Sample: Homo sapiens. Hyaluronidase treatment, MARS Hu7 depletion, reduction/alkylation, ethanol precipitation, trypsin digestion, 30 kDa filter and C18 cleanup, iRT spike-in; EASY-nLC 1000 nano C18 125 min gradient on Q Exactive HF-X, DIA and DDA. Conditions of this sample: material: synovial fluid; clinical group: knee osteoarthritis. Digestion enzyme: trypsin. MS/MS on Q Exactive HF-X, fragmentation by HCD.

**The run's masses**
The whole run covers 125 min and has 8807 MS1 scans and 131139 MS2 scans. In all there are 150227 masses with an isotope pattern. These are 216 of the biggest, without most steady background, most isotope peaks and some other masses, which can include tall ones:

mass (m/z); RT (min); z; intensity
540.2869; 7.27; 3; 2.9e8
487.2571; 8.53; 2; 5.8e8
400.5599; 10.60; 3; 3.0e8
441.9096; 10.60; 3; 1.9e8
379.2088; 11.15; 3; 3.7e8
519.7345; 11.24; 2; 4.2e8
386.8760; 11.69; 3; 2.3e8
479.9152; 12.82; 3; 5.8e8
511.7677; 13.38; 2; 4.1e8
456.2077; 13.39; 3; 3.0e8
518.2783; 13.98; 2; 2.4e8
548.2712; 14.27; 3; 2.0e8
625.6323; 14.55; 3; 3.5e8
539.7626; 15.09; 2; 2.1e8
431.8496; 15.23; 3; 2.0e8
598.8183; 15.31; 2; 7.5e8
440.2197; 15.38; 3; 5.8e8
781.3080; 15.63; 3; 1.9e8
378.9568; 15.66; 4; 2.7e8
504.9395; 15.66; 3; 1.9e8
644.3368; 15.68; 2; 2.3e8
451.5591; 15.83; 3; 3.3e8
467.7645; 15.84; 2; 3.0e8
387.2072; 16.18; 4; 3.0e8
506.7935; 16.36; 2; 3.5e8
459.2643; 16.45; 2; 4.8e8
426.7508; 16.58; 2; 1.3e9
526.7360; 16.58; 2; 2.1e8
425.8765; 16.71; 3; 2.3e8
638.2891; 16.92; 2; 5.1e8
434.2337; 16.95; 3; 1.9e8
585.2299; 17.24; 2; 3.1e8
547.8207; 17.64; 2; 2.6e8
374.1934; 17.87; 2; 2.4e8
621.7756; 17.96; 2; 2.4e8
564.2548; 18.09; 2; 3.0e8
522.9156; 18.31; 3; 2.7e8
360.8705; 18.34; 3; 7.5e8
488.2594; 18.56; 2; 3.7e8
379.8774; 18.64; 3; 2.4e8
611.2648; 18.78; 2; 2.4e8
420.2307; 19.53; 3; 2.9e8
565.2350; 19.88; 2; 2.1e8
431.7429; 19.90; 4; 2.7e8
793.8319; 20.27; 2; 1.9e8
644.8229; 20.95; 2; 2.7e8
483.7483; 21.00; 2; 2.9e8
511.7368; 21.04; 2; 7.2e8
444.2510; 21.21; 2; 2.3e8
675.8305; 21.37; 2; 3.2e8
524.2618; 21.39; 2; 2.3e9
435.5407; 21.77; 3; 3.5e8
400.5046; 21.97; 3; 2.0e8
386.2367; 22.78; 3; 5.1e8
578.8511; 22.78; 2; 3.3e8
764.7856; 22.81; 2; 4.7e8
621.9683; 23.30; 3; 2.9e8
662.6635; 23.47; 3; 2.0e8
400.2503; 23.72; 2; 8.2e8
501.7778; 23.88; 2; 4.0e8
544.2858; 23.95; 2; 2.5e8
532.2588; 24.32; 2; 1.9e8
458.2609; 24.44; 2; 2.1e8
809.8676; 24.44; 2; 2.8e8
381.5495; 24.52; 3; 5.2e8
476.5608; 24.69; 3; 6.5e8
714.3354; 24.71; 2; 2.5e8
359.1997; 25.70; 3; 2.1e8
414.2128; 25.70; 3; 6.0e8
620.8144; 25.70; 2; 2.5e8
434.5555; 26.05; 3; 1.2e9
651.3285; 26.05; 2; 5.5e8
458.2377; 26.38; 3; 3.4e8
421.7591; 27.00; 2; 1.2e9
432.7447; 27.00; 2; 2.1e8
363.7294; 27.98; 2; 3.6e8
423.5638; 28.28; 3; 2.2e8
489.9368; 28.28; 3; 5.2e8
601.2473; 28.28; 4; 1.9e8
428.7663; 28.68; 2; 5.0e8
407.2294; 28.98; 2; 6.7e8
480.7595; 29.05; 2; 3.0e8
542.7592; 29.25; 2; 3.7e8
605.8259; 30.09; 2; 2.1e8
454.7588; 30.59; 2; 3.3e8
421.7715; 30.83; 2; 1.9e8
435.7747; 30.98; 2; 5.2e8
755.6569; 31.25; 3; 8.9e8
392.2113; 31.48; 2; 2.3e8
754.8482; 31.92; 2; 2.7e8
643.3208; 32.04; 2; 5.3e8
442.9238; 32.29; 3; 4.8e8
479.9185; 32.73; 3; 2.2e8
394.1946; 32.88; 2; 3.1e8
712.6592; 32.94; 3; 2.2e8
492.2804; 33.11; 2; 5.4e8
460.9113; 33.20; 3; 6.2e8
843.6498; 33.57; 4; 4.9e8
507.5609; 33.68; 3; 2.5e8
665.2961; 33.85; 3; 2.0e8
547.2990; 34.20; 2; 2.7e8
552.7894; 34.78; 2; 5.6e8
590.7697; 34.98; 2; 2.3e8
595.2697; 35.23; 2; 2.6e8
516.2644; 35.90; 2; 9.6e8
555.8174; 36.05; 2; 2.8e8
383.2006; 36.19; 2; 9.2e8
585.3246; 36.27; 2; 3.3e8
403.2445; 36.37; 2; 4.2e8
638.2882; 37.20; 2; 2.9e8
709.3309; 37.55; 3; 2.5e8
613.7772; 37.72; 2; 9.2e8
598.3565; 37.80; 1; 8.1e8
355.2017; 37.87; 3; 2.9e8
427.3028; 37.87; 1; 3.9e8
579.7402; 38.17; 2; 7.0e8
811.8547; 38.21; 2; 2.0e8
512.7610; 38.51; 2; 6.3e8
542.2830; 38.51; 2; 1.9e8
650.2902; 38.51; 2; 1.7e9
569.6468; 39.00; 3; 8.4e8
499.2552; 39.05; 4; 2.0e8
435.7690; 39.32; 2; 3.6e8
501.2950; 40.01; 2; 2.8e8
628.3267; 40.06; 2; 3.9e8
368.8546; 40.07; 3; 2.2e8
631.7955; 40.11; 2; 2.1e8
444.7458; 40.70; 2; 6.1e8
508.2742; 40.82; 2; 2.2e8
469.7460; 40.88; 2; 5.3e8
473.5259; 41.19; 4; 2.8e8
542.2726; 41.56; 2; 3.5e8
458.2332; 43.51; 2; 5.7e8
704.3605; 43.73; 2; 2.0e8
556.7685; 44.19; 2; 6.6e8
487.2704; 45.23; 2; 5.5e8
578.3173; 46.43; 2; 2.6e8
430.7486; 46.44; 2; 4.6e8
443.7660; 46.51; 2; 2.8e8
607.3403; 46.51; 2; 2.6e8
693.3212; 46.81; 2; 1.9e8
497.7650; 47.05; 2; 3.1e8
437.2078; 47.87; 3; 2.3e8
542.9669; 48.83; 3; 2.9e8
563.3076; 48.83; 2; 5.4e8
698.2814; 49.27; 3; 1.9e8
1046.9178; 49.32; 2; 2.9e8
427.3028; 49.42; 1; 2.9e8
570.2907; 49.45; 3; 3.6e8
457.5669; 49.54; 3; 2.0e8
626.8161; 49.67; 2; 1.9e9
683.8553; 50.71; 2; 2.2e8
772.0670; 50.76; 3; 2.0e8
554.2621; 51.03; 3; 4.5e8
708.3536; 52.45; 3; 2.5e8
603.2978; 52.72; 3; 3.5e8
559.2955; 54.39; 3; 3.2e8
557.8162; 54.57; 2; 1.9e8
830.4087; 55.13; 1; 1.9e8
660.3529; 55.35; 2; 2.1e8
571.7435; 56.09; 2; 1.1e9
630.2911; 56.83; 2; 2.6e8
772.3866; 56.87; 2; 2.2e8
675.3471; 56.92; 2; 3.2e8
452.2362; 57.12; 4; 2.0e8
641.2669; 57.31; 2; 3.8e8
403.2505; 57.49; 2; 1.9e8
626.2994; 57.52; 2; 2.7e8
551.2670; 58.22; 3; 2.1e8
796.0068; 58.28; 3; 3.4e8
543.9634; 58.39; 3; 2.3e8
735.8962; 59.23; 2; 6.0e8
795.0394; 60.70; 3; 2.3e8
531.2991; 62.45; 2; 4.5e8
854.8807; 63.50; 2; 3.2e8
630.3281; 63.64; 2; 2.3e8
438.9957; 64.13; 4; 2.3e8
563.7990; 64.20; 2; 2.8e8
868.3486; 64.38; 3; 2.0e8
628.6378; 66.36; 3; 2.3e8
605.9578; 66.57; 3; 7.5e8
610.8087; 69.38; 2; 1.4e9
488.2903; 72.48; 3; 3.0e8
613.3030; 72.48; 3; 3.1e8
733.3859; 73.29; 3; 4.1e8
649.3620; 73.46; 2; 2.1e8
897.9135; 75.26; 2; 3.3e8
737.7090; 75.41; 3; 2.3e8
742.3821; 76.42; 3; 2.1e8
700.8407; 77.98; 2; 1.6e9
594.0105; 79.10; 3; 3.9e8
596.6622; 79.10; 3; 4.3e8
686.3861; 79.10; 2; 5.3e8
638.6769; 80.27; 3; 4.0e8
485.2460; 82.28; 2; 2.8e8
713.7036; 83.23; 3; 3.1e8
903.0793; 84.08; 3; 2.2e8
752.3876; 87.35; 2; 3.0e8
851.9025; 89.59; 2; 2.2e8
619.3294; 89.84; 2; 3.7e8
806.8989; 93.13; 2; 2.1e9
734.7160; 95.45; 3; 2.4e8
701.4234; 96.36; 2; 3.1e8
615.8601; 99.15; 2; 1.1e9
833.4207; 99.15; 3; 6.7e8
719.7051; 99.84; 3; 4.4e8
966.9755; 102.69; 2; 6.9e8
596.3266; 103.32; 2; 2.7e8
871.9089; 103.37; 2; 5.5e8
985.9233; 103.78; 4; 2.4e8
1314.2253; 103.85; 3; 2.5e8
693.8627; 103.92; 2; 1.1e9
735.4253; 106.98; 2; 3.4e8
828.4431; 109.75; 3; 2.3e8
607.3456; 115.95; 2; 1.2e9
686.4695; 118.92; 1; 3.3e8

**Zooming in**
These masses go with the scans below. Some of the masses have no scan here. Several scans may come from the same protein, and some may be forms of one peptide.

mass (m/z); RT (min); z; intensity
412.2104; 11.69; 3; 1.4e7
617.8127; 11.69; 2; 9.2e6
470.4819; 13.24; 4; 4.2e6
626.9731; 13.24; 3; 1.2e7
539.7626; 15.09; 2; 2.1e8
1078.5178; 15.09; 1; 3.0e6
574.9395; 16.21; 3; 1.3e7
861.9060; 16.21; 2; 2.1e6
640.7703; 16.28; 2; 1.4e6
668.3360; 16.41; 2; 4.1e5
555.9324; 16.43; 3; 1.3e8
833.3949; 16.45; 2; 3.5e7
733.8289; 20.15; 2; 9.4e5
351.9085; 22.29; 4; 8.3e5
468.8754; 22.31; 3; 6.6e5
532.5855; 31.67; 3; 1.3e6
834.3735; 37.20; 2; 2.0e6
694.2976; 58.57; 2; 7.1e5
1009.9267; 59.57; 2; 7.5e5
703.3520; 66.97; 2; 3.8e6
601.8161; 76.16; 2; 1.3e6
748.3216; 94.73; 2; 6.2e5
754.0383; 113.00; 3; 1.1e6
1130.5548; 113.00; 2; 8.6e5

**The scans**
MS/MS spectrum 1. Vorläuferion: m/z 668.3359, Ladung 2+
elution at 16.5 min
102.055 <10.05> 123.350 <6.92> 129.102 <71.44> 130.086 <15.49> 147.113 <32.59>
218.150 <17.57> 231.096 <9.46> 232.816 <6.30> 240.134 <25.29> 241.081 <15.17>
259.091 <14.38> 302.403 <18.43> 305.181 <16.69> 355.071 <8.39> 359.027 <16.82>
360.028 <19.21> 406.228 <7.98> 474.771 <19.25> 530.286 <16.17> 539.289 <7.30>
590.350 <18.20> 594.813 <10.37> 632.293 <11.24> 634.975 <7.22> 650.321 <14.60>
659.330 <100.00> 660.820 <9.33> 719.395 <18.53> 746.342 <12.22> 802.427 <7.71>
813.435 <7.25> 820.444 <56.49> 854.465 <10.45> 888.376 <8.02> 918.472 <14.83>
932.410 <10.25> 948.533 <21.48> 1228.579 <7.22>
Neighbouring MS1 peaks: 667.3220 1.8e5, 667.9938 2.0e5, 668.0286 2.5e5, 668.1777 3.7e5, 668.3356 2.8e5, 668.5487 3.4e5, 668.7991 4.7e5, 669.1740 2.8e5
Leading candidate: EEEKTEALTSAK (secure, 99%)
From: Gelsolin (GSN, P06396)
Fragment assignments: 659.33 precursor-18^2+, 129.10 y1-18, 820.44 y8, 147.11 y1, 948.53 y9, 474.77 y9^2+, 719.40 y7, 590.35 y6, 218.15 y2, 305.18 y3, 530.29 y10-18^2+, 130.09 y1-17, 241.08 b2-18, 259.09 b2, 594.81 y11-18^2+, 102.06 a1, 231.10 a2, 406.23 y4, 802.43 y8-18, 539.29 y10^2+

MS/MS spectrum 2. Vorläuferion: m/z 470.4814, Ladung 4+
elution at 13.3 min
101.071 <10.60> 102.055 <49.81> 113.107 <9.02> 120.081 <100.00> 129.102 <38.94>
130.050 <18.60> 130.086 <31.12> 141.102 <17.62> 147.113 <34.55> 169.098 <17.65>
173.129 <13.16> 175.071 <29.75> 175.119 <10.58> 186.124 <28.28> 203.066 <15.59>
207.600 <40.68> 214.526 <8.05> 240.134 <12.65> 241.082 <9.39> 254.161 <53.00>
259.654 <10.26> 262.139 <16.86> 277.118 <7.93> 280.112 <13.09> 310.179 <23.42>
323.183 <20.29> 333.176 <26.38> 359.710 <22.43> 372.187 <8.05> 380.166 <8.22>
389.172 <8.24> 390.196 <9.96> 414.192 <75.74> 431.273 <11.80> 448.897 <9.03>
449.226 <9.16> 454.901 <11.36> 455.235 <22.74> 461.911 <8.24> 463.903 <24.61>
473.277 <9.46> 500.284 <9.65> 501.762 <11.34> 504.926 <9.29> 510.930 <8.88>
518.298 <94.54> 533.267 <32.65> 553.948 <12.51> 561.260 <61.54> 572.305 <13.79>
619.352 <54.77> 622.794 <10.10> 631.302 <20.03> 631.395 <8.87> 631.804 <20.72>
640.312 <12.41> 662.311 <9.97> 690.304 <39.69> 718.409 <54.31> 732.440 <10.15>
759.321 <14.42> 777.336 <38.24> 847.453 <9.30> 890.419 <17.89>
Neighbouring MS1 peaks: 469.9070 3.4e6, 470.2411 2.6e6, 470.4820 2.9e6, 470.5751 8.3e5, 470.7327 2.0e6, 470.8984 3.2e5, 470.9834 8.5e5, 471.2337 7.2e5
Leading candidate: DSQEEEKTEALTSAK[Carbamidomethyl]R (uncertain, 40%) / other (uncertain, 60%)
From: Gelsolin (GSN, P06396), if the peptide is right
Fragment assignments: 518.30 y4, 619.35 y5, 102.06 immonium E, 175.07 a2, 310.18 y5^2+, 203.07 b2, 431.27 y3, 101.07 immonium Q, 175.12 y1, 259.65 y4^2+, 732.44 y6

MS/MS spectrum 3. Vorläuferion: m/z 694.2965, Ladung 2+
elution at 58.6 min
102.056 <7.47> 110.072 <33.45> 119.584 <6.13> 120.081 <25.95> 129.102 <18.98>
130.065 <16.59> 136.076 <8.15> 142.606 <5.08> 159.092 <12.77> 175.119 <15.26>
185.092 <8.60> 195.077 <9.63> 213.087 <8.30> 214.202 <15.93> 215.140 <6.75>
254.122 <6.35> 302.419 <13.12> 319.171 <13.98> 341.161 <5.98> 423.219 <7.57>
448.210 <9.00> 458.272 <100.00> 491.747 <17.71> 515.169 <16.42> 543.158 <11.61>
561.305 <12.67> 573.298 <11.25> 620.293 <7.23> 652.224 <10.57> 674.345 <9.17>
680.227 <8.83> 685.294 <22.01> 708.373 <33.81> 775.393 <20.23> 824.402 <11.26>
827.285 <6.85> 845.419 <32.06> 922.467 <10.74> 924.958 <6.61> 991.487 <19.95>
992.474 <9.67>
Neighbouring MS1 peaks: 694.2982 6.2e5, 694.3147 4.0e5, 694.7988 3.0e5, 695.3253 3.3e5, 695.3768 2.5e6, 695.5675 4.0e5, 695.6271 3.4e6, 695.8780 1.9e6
Leading candidate: C[Pyro-carbamidomethyl]FDHHFLEGSR (favoured, 70%) / other (outside chance, 30%)
From: Coagulation factor XIII B chain (F13B, P05160), if the peptide is right
Fragment assignments: 708.37 y6, 110.07 immonium H, 845.42 y7, 120.08 immonium F, 685.29 precursor-18^2+, 491.75 y8^2+, 515.17 a4, 175.12 y1, 319.17 y3, 561.31 y5, 543.16 b4, 448.21 y4, 680.23 b5, 423.22 y7^2+, 102.06 immonium E, 827.29 b6

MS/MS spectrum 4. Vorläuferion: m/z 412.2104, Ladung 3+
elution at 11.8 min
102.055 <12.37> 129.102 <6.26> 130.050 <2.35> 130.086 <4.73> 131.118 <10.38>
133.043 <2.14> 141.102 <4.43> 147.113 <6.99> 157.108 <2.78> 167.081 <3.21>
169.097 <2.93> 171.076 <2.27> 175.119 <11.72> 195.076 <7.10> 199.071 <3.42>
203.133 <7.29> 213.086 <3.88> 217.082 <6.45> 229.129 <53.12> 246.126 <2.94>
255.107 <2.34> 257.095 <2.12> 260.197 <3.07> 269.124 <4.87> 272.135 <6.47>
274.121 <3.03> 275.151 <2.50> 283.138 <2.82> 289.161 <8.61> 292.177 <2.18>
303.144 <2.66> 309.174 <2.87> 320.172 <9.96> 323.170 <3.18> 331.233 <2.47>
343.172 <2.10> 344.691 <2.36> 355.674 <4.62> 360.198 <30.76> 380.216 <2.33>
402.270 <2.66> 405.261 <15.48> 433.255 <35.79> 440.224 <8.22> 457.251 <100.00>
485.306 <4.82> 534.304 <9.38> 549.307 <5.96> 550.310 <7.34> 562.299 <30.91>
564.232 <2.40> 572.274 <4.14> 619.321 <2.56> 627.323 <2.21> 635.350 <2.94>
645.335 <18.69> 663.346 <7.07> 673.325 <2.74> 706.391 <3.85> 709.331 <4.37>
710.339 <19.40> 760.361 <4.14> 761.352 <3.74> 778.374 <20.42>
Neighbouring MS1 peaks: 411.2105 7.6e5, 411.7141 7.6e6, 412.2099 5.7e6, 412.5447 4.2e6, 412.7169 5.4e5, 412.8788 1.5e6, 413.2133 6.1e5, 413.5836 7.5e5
Leading candidate: RYIETDPANR (secure, 99%)
From: Gelsolin (GSN, P06396)
Fragment assignments: 457.25 y4, 229.13 y4^2+, 433.26 b3, 562.30 b4, 360.20 y3, 778.37 b6, 645.34 b5-18, 405.26 a3, 102.06 immonium E, 175.12 y1, 320.17 b2, 534.30 a4, 289.16 y2, 440.22 y4-17, 663.35 b5, 272.14 y2-17, 217.08 int. TD, 141.10 int. PA-28, 760.36 b6-18, 572.27 y5, 213.09 int. DP, 761.35 b6-17, 199.07 int. TD-18, 323.17 b5-18^2+, 635.35 a5, 169.10 int. PA, 283.14 int. PAN, 157.11 y1-18, 673.33 y6, 303.14 b2-17, 292.18 a2, 343.17 y3-17

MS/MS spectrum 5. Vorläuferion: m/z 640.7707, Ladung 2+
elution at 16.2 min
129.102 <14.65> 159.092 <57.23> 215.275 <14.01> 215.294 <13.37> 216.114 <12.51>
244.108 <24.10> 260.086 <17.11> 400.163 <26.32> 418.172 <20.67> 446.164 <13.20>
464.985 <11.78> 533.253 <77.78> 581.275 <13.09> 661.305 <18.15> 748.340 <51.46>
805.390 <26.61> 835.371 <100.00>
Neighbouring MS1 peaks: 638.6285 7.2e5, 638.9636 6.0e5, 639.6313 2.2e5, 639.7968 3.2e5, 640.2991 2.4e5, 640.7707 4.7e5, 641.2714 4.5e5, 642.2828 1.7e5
Leading candidate: SDGWSSQPTC[Carbamidomethyl]R (secure, 99%)
From: Coagulation factor XIII B chain (F13B, P05160)
Fragment assignments: 835.37 y7, 533.25 y4, 159.09 immonium W, 748.34 y6, 244.11 int. GW, 418.17 a4, 661.31 y5, 260.09 b3, 446.16 b4, 216.11 int. GW-28

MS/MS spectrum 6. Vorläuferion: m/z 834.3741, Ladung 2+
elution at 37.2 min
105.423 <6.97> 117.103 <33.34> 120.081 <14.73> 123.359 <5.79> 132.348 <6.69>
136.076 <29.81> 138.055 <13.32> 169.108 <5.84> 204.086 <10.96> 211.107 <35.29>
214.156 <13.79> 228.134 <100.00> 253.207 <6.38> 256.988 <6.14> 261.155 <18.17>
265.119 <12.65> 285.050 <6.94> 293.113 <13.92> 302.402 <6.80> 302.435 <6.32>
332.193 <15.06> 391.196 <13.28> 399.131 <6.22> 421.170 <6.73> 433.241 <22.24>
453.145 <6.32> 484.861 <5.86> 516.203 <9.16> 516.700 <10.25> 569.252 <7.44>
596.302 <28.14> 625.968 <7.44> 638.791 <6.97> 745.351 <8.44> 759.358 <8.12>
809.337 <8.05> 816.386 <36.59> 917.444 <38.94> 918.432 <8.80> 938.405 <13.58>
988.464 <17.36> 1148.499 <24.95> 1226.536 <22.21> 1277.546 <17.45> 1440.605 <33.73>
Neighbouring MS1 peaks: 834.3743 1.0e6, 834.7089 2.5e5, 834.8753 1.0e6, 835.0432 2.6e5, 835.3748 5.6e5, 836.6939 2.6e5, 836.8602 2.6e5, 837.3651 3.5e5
Leading candidate: VQYEC[Carbamidomethyl]ATGYYTAGGK (secure, 99%)
From: Coagulation factor XIII B chain (F13B, P05160)
Fragment assignments: 228.13 b2, 917.44 y9, 816.39 y8, 211.11 b2-17, 1440.61 y13, 136.08 immonium Y, 596.30 y6, 1148.50 y11, 433.24 y5, 261.16 y3, 1277.55 y12, 988.46 y10, 332.19 y4, 293.11 int. YE, 391.20 b3, 265.12 int. YT, 759.36 y7, 421.17 int. QYE, 453.15 int. YEC[Carbamidomethyl]

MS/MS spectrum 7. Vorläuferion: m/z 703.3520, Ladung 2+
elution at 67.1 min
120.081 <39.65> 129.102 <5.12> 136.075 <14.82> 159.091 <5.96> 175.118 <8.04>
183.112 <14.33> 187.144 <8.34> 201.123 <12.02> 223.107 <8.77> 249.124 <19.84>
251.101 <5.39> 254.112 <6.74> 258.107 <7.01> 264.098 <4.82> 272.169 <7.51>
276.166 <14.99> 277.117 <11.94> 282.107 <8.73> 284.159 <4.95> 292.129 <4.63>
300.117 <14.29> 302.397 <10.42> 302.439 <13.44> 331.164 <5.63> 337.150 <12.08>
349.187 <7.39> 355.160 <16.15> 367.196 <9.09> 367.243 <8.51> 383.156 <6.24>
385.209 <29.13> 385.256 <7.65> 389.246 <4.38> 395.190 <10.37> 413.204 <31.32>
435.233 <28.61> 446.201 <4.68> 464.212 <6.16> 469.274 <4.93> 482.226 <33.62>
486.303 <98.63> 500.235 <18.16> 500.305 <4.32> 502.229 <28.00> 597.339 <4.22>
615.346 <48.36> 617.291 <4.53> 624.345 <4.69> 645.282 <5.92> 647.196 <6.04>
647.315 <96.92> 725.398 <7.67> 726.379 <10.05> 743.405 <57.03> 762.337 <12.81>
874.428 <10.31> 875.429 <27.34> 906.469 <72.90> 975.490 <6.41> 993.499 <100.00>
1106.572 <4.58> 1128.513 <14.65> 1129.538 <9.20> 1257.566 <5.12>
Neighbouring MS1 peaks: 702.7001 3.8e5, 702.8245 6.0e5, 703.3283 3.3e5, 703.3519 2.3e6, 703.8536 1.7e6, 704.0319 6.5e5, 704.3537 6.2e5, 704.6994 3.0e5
Leading candidate: [Gln->pyro-Glu]-QSTLSYQEPLRT (secure, 99%)
From: Coagulation factor XIII B chain (F13B, P05160)
Fragment assignments: 993.50 y8, 486.30 y4, 906.47 y7, 743.41 y6, 615.35 y5, 482.23 b5-18, 413.20 b4, 385.21 a4, 500.24 b5, 355.16 int. QEP, 276.17 y2, 136.08 immonium Y, 183.11 int. LS-18, 300.12 b3, 337.15 int. QEP-18, 201.12 int. LS, 395.19 b4-18, 726.38 y6-17, 223.11 int. SY-28, 282.11 b3-18, 367.24 int. PLR, 725.40 y6-18, 258.11 int. QE, 975.49 y8-18, 645.28 b6-18, 251.10 int. SY, 469.27 y4-17, 292.13 int. YQ, 1106.57 y9, 389.25 y3, 597.34 y5-18

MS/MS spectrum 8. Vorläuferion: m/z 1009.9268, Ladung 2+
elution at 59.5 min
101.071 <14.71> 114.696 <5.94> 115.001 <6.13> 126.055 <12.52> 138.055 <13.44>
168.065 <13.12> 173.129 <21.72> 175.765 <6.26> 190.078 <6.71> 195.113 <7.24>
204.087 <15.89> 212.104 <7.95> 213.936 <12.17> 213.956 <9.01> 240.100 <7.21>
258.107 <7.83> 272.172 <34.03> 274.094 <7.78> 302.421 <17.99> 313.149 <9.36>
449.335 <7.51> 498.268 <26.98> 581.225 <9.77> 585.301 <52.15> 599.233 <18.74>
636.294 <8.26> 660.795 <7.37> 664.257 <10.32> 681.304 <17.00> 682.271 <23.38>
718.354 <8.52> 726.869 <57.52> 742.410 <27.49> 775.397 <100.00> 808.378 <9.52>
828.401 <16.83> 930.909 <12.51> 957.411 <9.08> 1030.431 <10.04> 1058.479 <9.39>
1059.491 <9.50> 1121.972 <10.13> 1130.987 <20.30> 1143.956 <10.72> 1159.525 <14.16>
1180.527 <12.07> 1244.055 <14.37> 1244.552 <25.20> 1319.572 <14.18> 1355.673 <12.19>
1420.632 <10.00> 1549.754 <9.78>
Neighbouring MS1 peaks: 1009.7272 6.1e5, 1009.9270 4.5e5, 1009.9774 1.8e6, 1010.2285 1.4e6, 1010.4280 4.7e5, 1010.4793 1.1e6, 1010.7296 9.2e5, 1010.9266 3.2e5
Leading candidate: [Gln->pyro-Glu]-QEEQTTC[Carbamidomethyl]TTEGWSPEPR (secure, 99%)
From: Coagulation factor XIII B chain (F13B, P05160)
Fragment assignments: 585.30 y5, 272.17 y2, 498.27 y4, 682.27 b6-18, 599.23 b5, 828.40 y7, 101.07 immonium Q, 1319.57 y11, 581.23 b5-18

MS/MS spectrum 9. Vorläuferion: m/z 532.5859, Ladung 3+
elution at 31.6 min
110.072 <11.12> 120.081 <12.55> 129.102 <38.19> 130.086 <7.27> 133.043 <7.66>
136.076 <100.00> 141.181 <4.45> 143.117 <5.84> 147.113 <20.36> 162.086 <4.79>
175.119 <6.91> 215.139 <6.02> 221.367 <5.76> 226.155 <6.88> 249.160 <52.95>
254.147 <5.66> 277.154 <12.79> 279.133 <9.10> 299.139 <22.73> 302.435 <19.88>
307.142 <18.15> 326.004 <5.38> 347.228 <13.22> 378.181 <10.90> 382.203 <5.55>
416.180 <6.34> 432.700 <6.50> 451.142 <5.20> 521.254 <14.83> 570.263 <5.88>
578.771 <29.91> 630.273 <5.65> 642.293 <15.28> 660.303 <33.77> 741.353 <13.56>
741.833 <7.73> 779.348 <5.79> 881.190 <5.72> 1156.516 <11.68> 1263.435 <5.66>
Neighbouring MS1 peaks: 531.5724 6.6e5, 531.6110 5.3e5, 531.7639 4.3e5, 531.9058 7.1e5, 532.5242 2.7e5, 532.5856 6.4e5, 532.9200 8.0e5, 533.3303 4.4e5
Leading candidate: IYYN[Deamidated]GDKVTYAC[Carbamidomethyl]K (secure, 99%)
From: Coagulation factor XIII B chain (F13B, P05160)
Fragment assignments: 136.08 immonium Y, 249.16 a2, 129.10 y1-18, 660.30 y11^2+, 578.77 y10^2+, 147.11 y1, 307.14 y2, 642.29 y5, 521.25 y9^2+, 741.35 y6, 277.15 b2, 1156.52 y10, 378.18 y3, 741.83 y12^2+, 133.04 immonium C(cam), 130.09 y1-17, 416.18 int. N[Deamidated]GDK, 570.26 y10-17^2+, 451.14 int. YN[Deamidated]GD

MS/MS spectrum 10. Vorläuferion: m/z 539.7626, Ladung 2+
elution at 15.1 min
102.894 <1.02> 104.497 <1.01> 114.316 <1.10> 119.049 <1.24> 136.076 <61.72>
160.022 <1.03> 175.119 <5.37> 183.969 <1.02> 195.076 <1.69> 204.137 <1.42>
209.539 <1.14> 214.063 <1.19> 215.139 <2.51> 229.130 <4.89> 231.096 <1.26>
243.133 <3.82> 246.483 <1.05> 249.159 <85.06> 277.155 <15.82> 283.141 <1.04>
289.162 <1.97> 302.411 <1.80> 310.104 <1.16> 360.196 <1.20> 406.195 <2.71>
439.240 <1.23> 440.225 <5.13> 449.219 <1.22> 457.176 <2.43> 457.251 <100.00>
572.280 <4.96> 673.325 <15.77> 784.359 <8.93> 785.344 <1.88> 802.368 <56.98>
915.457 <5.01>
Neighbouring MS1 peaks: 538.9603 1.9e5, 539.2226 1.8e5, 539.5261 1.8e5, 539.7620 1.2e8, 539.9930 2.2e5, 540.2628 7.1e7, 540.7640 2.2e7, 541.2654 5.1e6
Compared with scan 4, this peptide measures about 156.10 Da lighter. Shared peaks include that scan's y1, y2, y3, y4, y4^2+, y5 and y6. Shifted by that mass: that scan's b3 to 277.16 (b2 here), b4 to 406.20 (b3 here).
Leading candidate: YIETDPANR (secure, 99%)
From: Gelsolin (GSN, P06396)
Fragment assignments: 457.25 y4, 249.16 a2, 136.08 immonium Y, 802.37 y7, 277.16 b2, 673.33 y6, 784.36 y7-18, 175.12 y1, 440.23 y4-17, 915.46 y8, 572.28 y5, 229.13 y4^2+, 243.13 int. IE, 406.20 b3, 215.14 int. IE-28, 289.16 y2, 785.34 y7-17, 231.10 int. ET, 439.24 y4-18, 360.20 y3, 283.14 int. PAN

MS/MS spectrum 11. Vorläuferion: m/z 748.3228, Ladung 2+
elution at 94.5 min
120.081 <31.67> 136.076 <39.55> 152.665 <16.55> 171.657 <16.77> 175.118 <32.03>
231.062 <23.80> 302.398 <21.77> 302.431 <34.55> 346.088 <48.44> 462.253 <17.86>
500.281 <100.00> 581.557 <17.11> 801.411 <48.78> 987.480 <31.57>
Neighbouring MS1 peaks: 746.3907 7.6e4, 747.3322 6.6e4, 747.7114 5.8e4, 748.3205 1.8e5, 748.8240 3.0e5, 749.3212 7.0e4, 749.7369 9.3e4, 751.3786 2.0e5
Leading candidate: DDDYWSVDPLDR (secure, 99%)
From: Gelsolin (GSN, P06396)
Fragment assignments: 500.28 y4, 801.41 y7, 346.09 b3, 136.08 immonium Y, 175.12 y1, 987.48 y8, 231.06 b2

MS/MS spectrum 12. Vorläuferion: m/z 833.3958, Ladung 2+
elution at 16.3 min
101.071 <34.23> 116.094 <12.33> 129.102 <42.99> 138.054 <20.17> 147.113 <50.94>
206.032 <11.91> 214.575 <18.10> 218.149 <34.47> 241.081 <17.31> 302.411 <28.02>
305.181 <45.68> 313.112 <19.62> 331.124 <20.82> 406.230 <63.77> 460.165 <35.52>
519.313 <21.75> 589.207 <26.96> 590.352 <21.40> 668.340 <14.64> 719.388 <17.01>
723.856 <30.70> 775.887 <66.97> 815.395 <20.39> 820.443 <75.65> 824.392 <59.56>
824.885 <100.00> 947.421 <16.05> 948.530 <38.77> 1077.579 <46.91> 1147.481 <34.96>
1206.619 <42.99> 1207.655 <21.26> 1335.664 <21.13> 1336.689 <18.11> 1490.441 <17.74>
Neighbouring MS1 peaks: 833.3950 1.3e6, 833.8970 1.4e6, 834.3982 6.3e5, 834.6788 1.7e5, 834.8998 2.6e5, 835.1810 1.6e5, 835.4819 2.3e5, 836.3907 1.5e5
Relative to scan 1, this peptide measures about 330.12 Da heavier. The peaks in common include scan 1's y1, y2, y3, y4, y6, y7, y8 and y9. Moved by the same mass: that scan's b2 to 589.21 (b5 here).
Leading candidate: DSQEEEKTEALTSAK (secure, 99%)
From: Gelsolin (GSN, P06396)
Fragment assignments: 824.89 precursor-17^2+, 820.44 y8, 775.89 y14^2+, 406.23 y4, 824.39 precursor-18^2+, 147.11 y1, 1077.58 y10, 305.18 y3, 129.10 y1-18, 1206.62 y11, 948.53 y9, 460.17 b4, 1147.48 b10, 218.15 y2, 101.07 immonium Q, 723.86 y13-17^2+, 589.21 b5, 519.31 y5, 590.35 y6, 1335.66 y12, 331.12 b3, 313.11 b3-18, 719.39 y7, 668.34 y12^2+

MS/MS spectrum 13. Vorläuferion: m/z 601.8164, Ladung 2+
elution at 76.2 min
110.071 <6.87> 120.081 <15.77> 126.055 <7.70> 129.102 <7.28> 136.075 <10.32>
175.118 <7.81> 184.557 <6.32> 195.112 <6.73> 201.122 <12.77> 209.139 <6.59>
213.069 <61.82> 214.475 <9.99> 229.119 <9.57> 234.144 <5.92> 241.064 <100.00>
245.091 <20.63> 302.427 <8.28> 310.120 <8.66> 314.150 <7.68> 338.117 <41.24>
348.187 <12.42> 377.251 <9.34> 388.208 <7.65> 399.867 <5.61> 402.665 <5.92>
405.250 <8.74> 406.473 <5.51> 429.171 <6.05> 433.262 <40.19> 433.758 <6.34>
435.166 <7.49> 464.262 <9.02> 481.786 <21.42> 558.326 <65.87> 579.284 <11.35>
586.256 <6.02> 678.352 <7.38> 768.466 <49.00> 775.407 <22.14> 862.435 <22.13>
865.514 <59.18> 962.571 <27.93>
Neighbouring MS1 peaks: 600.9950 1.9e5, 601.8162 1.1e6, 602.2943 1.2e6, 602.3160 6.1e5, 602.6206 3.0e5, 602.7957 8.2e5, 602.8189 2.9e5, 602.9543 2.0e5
Leading candidate: C[Pyro-carbamidomethyl]PPPPLPINSK (favoured, 75%) / other (outside chance, 25%)
From: Coagulation factor XIII B chain (F13B, P05160), if the peptide is right
Fragment assignments: 241.06 b2, 558.33 y5, 213.07 a2, 865.51 y8, 768.47 y7, 338.12 b3, 433.26 y8^2+, 962.57 y9, 481.79 y9^2+, 348.19 y3, 405.25 int. PPPL, 310.12 a3, 435.17 b4, 129.10 y1-18, 195.11 int. PP, 234.14 y2

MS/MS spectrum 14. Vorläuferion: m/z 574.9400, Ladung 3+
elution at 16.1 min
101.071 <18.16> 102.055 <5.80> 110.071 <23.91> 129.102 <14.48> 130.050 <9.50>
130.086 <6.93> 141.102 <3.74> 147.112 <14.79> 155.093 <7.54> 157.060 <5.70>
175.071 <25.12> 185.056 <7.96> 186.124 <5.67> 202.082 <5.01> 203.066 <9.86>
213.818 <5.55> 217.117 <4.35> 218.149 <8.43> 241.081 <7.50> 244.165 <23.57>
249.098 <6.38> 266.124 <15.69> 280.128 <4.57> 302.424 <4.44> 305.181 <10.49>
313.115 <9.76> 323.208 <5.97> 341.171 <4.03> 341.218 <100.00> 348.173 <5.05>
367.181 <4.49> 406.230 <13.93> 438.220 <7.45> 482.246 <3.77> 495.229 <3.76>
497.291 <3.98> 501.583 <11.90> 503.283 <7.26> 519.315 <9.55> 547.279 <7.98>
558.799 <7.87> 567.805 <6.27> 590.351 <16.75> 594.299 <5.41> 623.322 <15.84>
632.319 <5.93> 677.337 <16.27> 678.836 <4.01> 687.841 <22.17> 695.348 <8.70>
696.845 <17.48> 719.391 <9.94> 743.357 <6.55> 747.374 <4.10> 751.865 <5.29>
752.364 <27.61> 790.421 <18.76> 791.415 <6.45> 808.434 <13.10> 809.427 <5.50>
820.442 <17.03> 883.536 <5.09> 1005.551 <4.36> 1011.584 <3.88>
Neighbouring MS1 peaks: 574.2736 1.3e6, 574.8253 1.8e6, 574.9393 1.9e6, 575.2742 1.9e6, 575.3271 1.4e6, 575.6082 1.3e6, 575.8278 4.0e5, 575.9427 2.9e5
Relative to scan 12, this peptide measures about 57.02 Da heavier. Recurring here: scan 12's y1, y2, y3, y4, y5, y6, y7 and y8. Moved by the same mass, divided by the ion's charge: scan 12's y9 to 1005.55, y12^2+ to 696.85.
Leading candidate: DSQEEEK[Carbamidomethyl]TEALTSAK (probable, 90%)
From: Gelsolin (GSN, P06396)
Fragment assignments: 752.36 y13-17^2+, 175.07 a2, 687.84 y12-18^2+, 101.07 immonium Q, 696.85 y12^2+, 820.44 y8, 590.35 y6, 623.32 y11-18^2+, 147.11 y1, 129.10 y1-18, 406.23 y4, 305.18 y3, 719.39 y7, 203.07 b2, 313.12 b3-18, 519.32 y5, 218.15 y2, 185.06 b2-18, 558.80 y10-18^2+, 503.28 y9^2+, 130.09 y1-17, 567.81 y10^2+, 632.32 y11^2+, 102.06 immonium E, 751.87 y13-18^2+, 1005.55 y9

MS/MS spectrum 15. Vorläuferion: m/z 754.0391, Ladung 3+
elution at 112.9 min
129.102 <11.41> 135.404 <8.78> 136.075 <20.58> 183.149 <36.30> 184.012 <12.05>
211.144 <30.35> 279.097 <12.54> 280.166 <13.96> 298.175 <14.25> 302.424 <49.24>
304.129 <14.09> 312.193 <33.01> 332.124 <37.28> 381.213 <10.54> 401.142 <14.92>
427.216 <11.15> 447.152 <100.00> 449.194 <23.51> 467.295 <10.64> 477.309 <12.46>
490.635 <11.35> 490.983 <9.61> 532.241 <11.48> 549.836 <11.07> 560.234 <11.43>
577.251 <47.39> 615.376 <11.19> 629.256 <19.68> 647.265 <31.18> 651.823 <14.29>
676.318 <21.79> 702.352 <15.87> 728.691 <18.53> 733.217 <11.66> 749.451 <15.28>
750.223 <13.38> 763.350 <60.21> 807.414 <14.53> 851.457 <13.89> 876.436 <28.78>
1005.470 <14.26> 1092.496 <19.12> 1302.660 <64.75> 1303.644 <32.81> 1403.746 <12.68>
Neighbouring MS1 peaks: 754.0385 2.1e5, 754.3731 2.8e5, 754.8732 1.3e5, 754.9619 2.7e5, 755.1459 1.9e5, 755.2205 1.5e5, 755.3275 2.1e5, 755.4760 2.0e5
Leading candidate: [Gln->pyro-Glu]-QGYDLSPLTPLSELSVQC[Carbamidomethyl]NR (secure, 99%)
From: Coagulation factor XIII B chain (F13B, P05160)
Fragment assignments: 447.15 b4, 1302.66 y11, 763.35 y6, 577.25 y4, 332.12 b3, 183.15 int. PL-28, 312.19 int. PLT, 647.27 b6, 211.14 int. PL, 876.44 y7, 449.19 y3, 676.32 y5, 136.08 immonium Y, 629.26 b6-18, 1092.50 y9, 702.35 y12^2+, 807.41 y14^2+, 651.82 y11^2+, 1005.47 y8, 298.18 int. LSP, 304.13 a3, 280.17 int. LSP-18, 279.10 int. YD, 532.24 a5, 560.23 b5, 427.22 int. PLSE

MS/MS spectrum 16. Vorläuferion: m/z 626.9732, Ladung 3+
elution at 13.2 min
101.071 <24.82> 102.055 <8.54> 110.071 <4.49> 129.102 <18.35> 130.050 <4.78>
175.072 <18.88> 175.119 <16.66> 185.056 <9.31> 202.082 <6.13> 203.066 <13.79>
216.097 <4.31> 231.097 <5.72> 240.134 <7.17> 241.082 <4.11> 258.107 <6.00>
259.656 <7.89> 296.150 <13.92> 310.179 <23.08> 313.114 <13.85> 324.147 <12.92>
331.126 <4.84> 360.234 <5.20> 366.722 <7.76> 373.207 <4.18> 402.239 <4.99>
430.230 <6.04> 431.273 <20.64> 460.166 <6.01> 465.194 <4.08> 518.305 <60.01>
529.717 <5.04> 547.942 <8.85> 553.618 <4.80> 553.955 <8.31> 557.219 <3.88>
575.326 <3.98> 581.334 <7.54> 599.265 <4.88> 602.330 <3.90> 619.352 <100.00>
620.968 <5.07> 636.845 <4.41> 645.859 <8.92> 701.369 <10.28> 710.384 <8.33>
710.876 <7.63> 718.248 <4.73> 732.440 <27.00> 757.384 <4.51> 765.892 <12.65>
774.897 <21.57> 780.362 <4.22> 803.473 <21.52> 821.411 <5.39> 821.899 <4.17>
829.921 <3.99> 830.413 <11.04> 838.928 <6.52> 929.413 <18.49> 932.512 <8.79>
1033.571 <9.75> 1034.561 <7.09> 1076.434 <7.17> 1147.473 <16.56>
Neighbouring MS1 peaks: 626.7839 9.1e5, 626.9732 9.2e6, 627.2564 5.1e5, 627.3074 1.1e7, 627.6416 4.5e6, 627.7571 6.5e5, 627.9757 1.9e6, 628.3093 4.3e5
Against scan 14, the neutral mass is about 156.10 Da heavier. The peaks in common include scan 14's b2. Shifted by that mass, divided by the ion's charge: that scan's y9^2+ to 581.33 (y10^2+ here), y10^2+ to 645.86 (y11^2+ here), y11^2+ to 710.38 (y12^2+ here), y12^2+ to 774.90 (y13^2+ here).
Leading candidate: DSQEEEKTEALTSAK[Carbamidomethyl]R (probable, 90%)
From: Gelsolin (GSN, P06396)
Fragment assignments: 619.35 y5, 518.31 y4, 732.44 y6, 101.07 immonium Q, 310.18 y5^2+, 774.90 y13^2+, 803.47 y7, 431.27 y3, 175.07 a2, 175.12 y1, 1147.47 b10, 313.11 b3-18, 203.07 b2, 765.89 y13-18^2+, 830.41 y14-17^2+, 701.37 y12-18^2+, 1033.57 y9, 185.06 b2-18, 645.86 y11^2+, 932.51 y8, 102.06 immonium E, 710.38 y12^2+, 259.66 y4^2+, 366.72 y6^2+, 581.33 y10^2+, 1076.43 b9, 838.93 y14^2+, 430.23 int. KTEA, 460.17 b4, 258.11 int. QE, 231.10 int. TE, 360.23 y2, 620.97 precursor-18^3+, 529.72 b9-18^2+, 402.24 y7^2+, 331.13 b3, 718.25 b6, 636.85 y11-18^2+, 216.10 int. SQ, 373.21 int. ALTS, 465.19 b8-18^2+, 829.92 y14-18^2+, 602.33 y5-17

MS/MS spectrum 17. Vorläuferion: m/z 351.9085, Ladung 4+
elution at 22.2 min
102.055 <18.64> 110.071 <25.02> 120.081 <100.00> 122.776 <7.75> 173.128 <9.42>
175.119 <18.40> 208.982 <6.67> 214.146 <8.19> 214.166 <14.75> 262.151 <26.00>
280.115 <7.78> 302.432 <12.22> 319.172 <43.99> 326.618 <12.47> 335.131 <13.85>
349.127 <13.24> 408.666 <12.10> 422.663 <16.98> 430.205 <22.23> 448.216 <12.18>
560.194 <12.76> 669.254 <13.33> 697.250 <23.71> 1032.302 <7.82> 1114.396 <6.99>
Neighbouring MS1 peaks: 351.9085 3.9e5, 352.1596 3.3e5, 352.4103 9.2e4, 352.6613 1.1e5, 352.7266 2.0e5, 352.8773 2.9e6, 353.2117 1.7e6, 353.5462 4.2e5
Leading candidate: C[Carbamidomethyl]FDHHFLEGSR (secure, 99%)
From: Coagulation factor XIII B chain (F13B, P05160)
Fragment assignments: 120.08 immonium F, 319.17 y3, 262.15 y2, 110.07 immonium H, 697.25 b5, 430.21 y4-18, 102.06 immonium E, 175.12 y1, 422.66 b6^2+, 669.25 a5, 349.13 b5^2+, 560.19 b4, 448.22 y4

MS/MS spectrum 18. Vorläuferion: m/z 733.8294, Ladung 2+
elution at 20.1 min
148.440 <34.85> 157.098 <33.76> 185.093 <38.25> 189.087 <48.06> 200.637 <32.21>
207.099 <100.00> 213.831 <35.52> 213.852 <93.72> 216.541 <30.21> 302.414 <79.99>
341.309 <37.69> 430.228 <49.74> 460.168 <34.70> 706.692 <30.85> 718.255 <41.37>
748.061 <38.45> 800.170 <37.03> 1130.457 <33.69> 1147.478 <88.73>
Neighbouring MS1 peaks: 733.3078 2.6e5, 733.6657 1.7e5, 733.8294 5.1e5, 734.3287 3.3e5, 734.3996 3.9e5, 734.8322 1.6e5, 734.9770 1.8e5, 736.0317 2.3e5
Against scan 12, this peptide measures about 199.13 Da lighter. Shared peaks include that scan's b4 and b10. Moved by the same mass: scan 12's y4 to 207.10 (y2 here).
Leading candidate: DSQEEEKTEALTS (probable, 90%)
From: Gelsolin (GSN, P06396)
Fragment assignments: 207.10 y2, 1147.48 b10, 430.23 int. KTEA, 189.09 y2-18, 718.26 b6, 460.17 b4, 1130.46 b10-17

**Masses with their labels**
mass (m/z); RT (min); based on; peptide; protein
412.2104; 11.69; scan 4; RYIETDPANR; GSN
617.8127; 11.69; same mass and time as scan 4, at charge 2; RYIETDPANR; GSN
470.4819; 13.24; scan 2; DSQEEEKTEALTSAK[Carbamidomethyl]R (only a guess); GSN, if the peptide is right
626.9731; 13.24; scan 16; DSQEEEKTEALTSAK[Carbamidomethyl]R; GSN
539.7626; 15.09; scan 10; YIETDPANR; GSN
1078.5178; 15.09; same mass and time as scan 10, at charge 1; YIETDPANR; GSN
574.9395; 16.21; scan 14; DSQEEEK[Carbamidomethyl]TEALTSAK; GSN
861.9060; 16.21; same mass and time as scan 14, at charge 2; DSQEEEK[Carbamidomethyl]TEALTSAK; GSN
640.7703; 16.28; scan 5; SDGWSSQPTC[Carbamidomethyl]R; F13B
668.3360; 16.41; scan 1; EEEKTEALTSAK; GSN
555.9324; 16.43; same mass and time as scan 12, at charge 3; DSQEEEKTEALTSAK; GSN
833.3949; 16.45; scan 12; DSQEEEKTEALTSAK; GSN
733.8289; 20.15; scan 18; DSQEEEKTEALTS; GSN
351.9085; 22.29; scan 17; C[Carbamidomethyl]FDHHFLEGSR; F13B
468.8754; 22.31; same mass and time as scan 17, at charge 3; C[Carbamidomethyl]FDHHFLEGSR; F13B
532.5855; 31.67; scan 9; IYYN[Deamidated]GDKVTYAC[Carbamidomethyl]K; F13B
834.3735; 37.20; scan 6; VQYEC[Carbamidomethyl]ATGYYTAGGK; F13B
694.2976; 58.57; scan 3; C[Pyro-carbamidomethyl]FDHHFLEGSR (uncertain); F13B, if the peptide is right
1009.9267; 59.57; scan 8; [Gln->pyro-Glu]-QEEQTTC[Carbamidomethyl]TTEGWSPEPR; F13B
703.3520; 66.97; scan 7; [Gln->pyro-Glu]-QSTLSYQEPLRT; F13B
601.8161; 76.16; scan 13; C[Pyro-carbamidomethyl]PPPPLPINSK (uncertain); F13B, if the peptide is right
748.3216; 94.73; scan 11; DDDYWSVDPLDR; GSN
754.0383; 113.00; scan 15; [Gln->pyro-Glu]-QGYDLSPLTPLSELSVQC[Carbamidomethyl]NR; F13B
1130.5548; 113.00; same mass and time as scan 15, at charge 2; [Gln->pyro-Glu]-QGYDLSPLTPLSELSVQC[Carbamidomethyl]NR; F13B

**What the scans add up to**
- Scans 1, 4, 10, 11, 12, 14, 16 and 18: 7 peptides of Gelsolin (GSN, P06396). These scans cover residues 714-738 and 764-775 of its 782 residues. Scan 2 may belong here too.
- Scans 5, 6, 7, 8, 9, 15 and 17: 7 peptides of Coagulation factor XIII B chain (F13B, P05160). These scans cover residues 70-86, 137-147, 176-190, 353-365, 488-507, 553-563 and 650-661 of its 661 residues. Scans 3 and 13 may belong here too.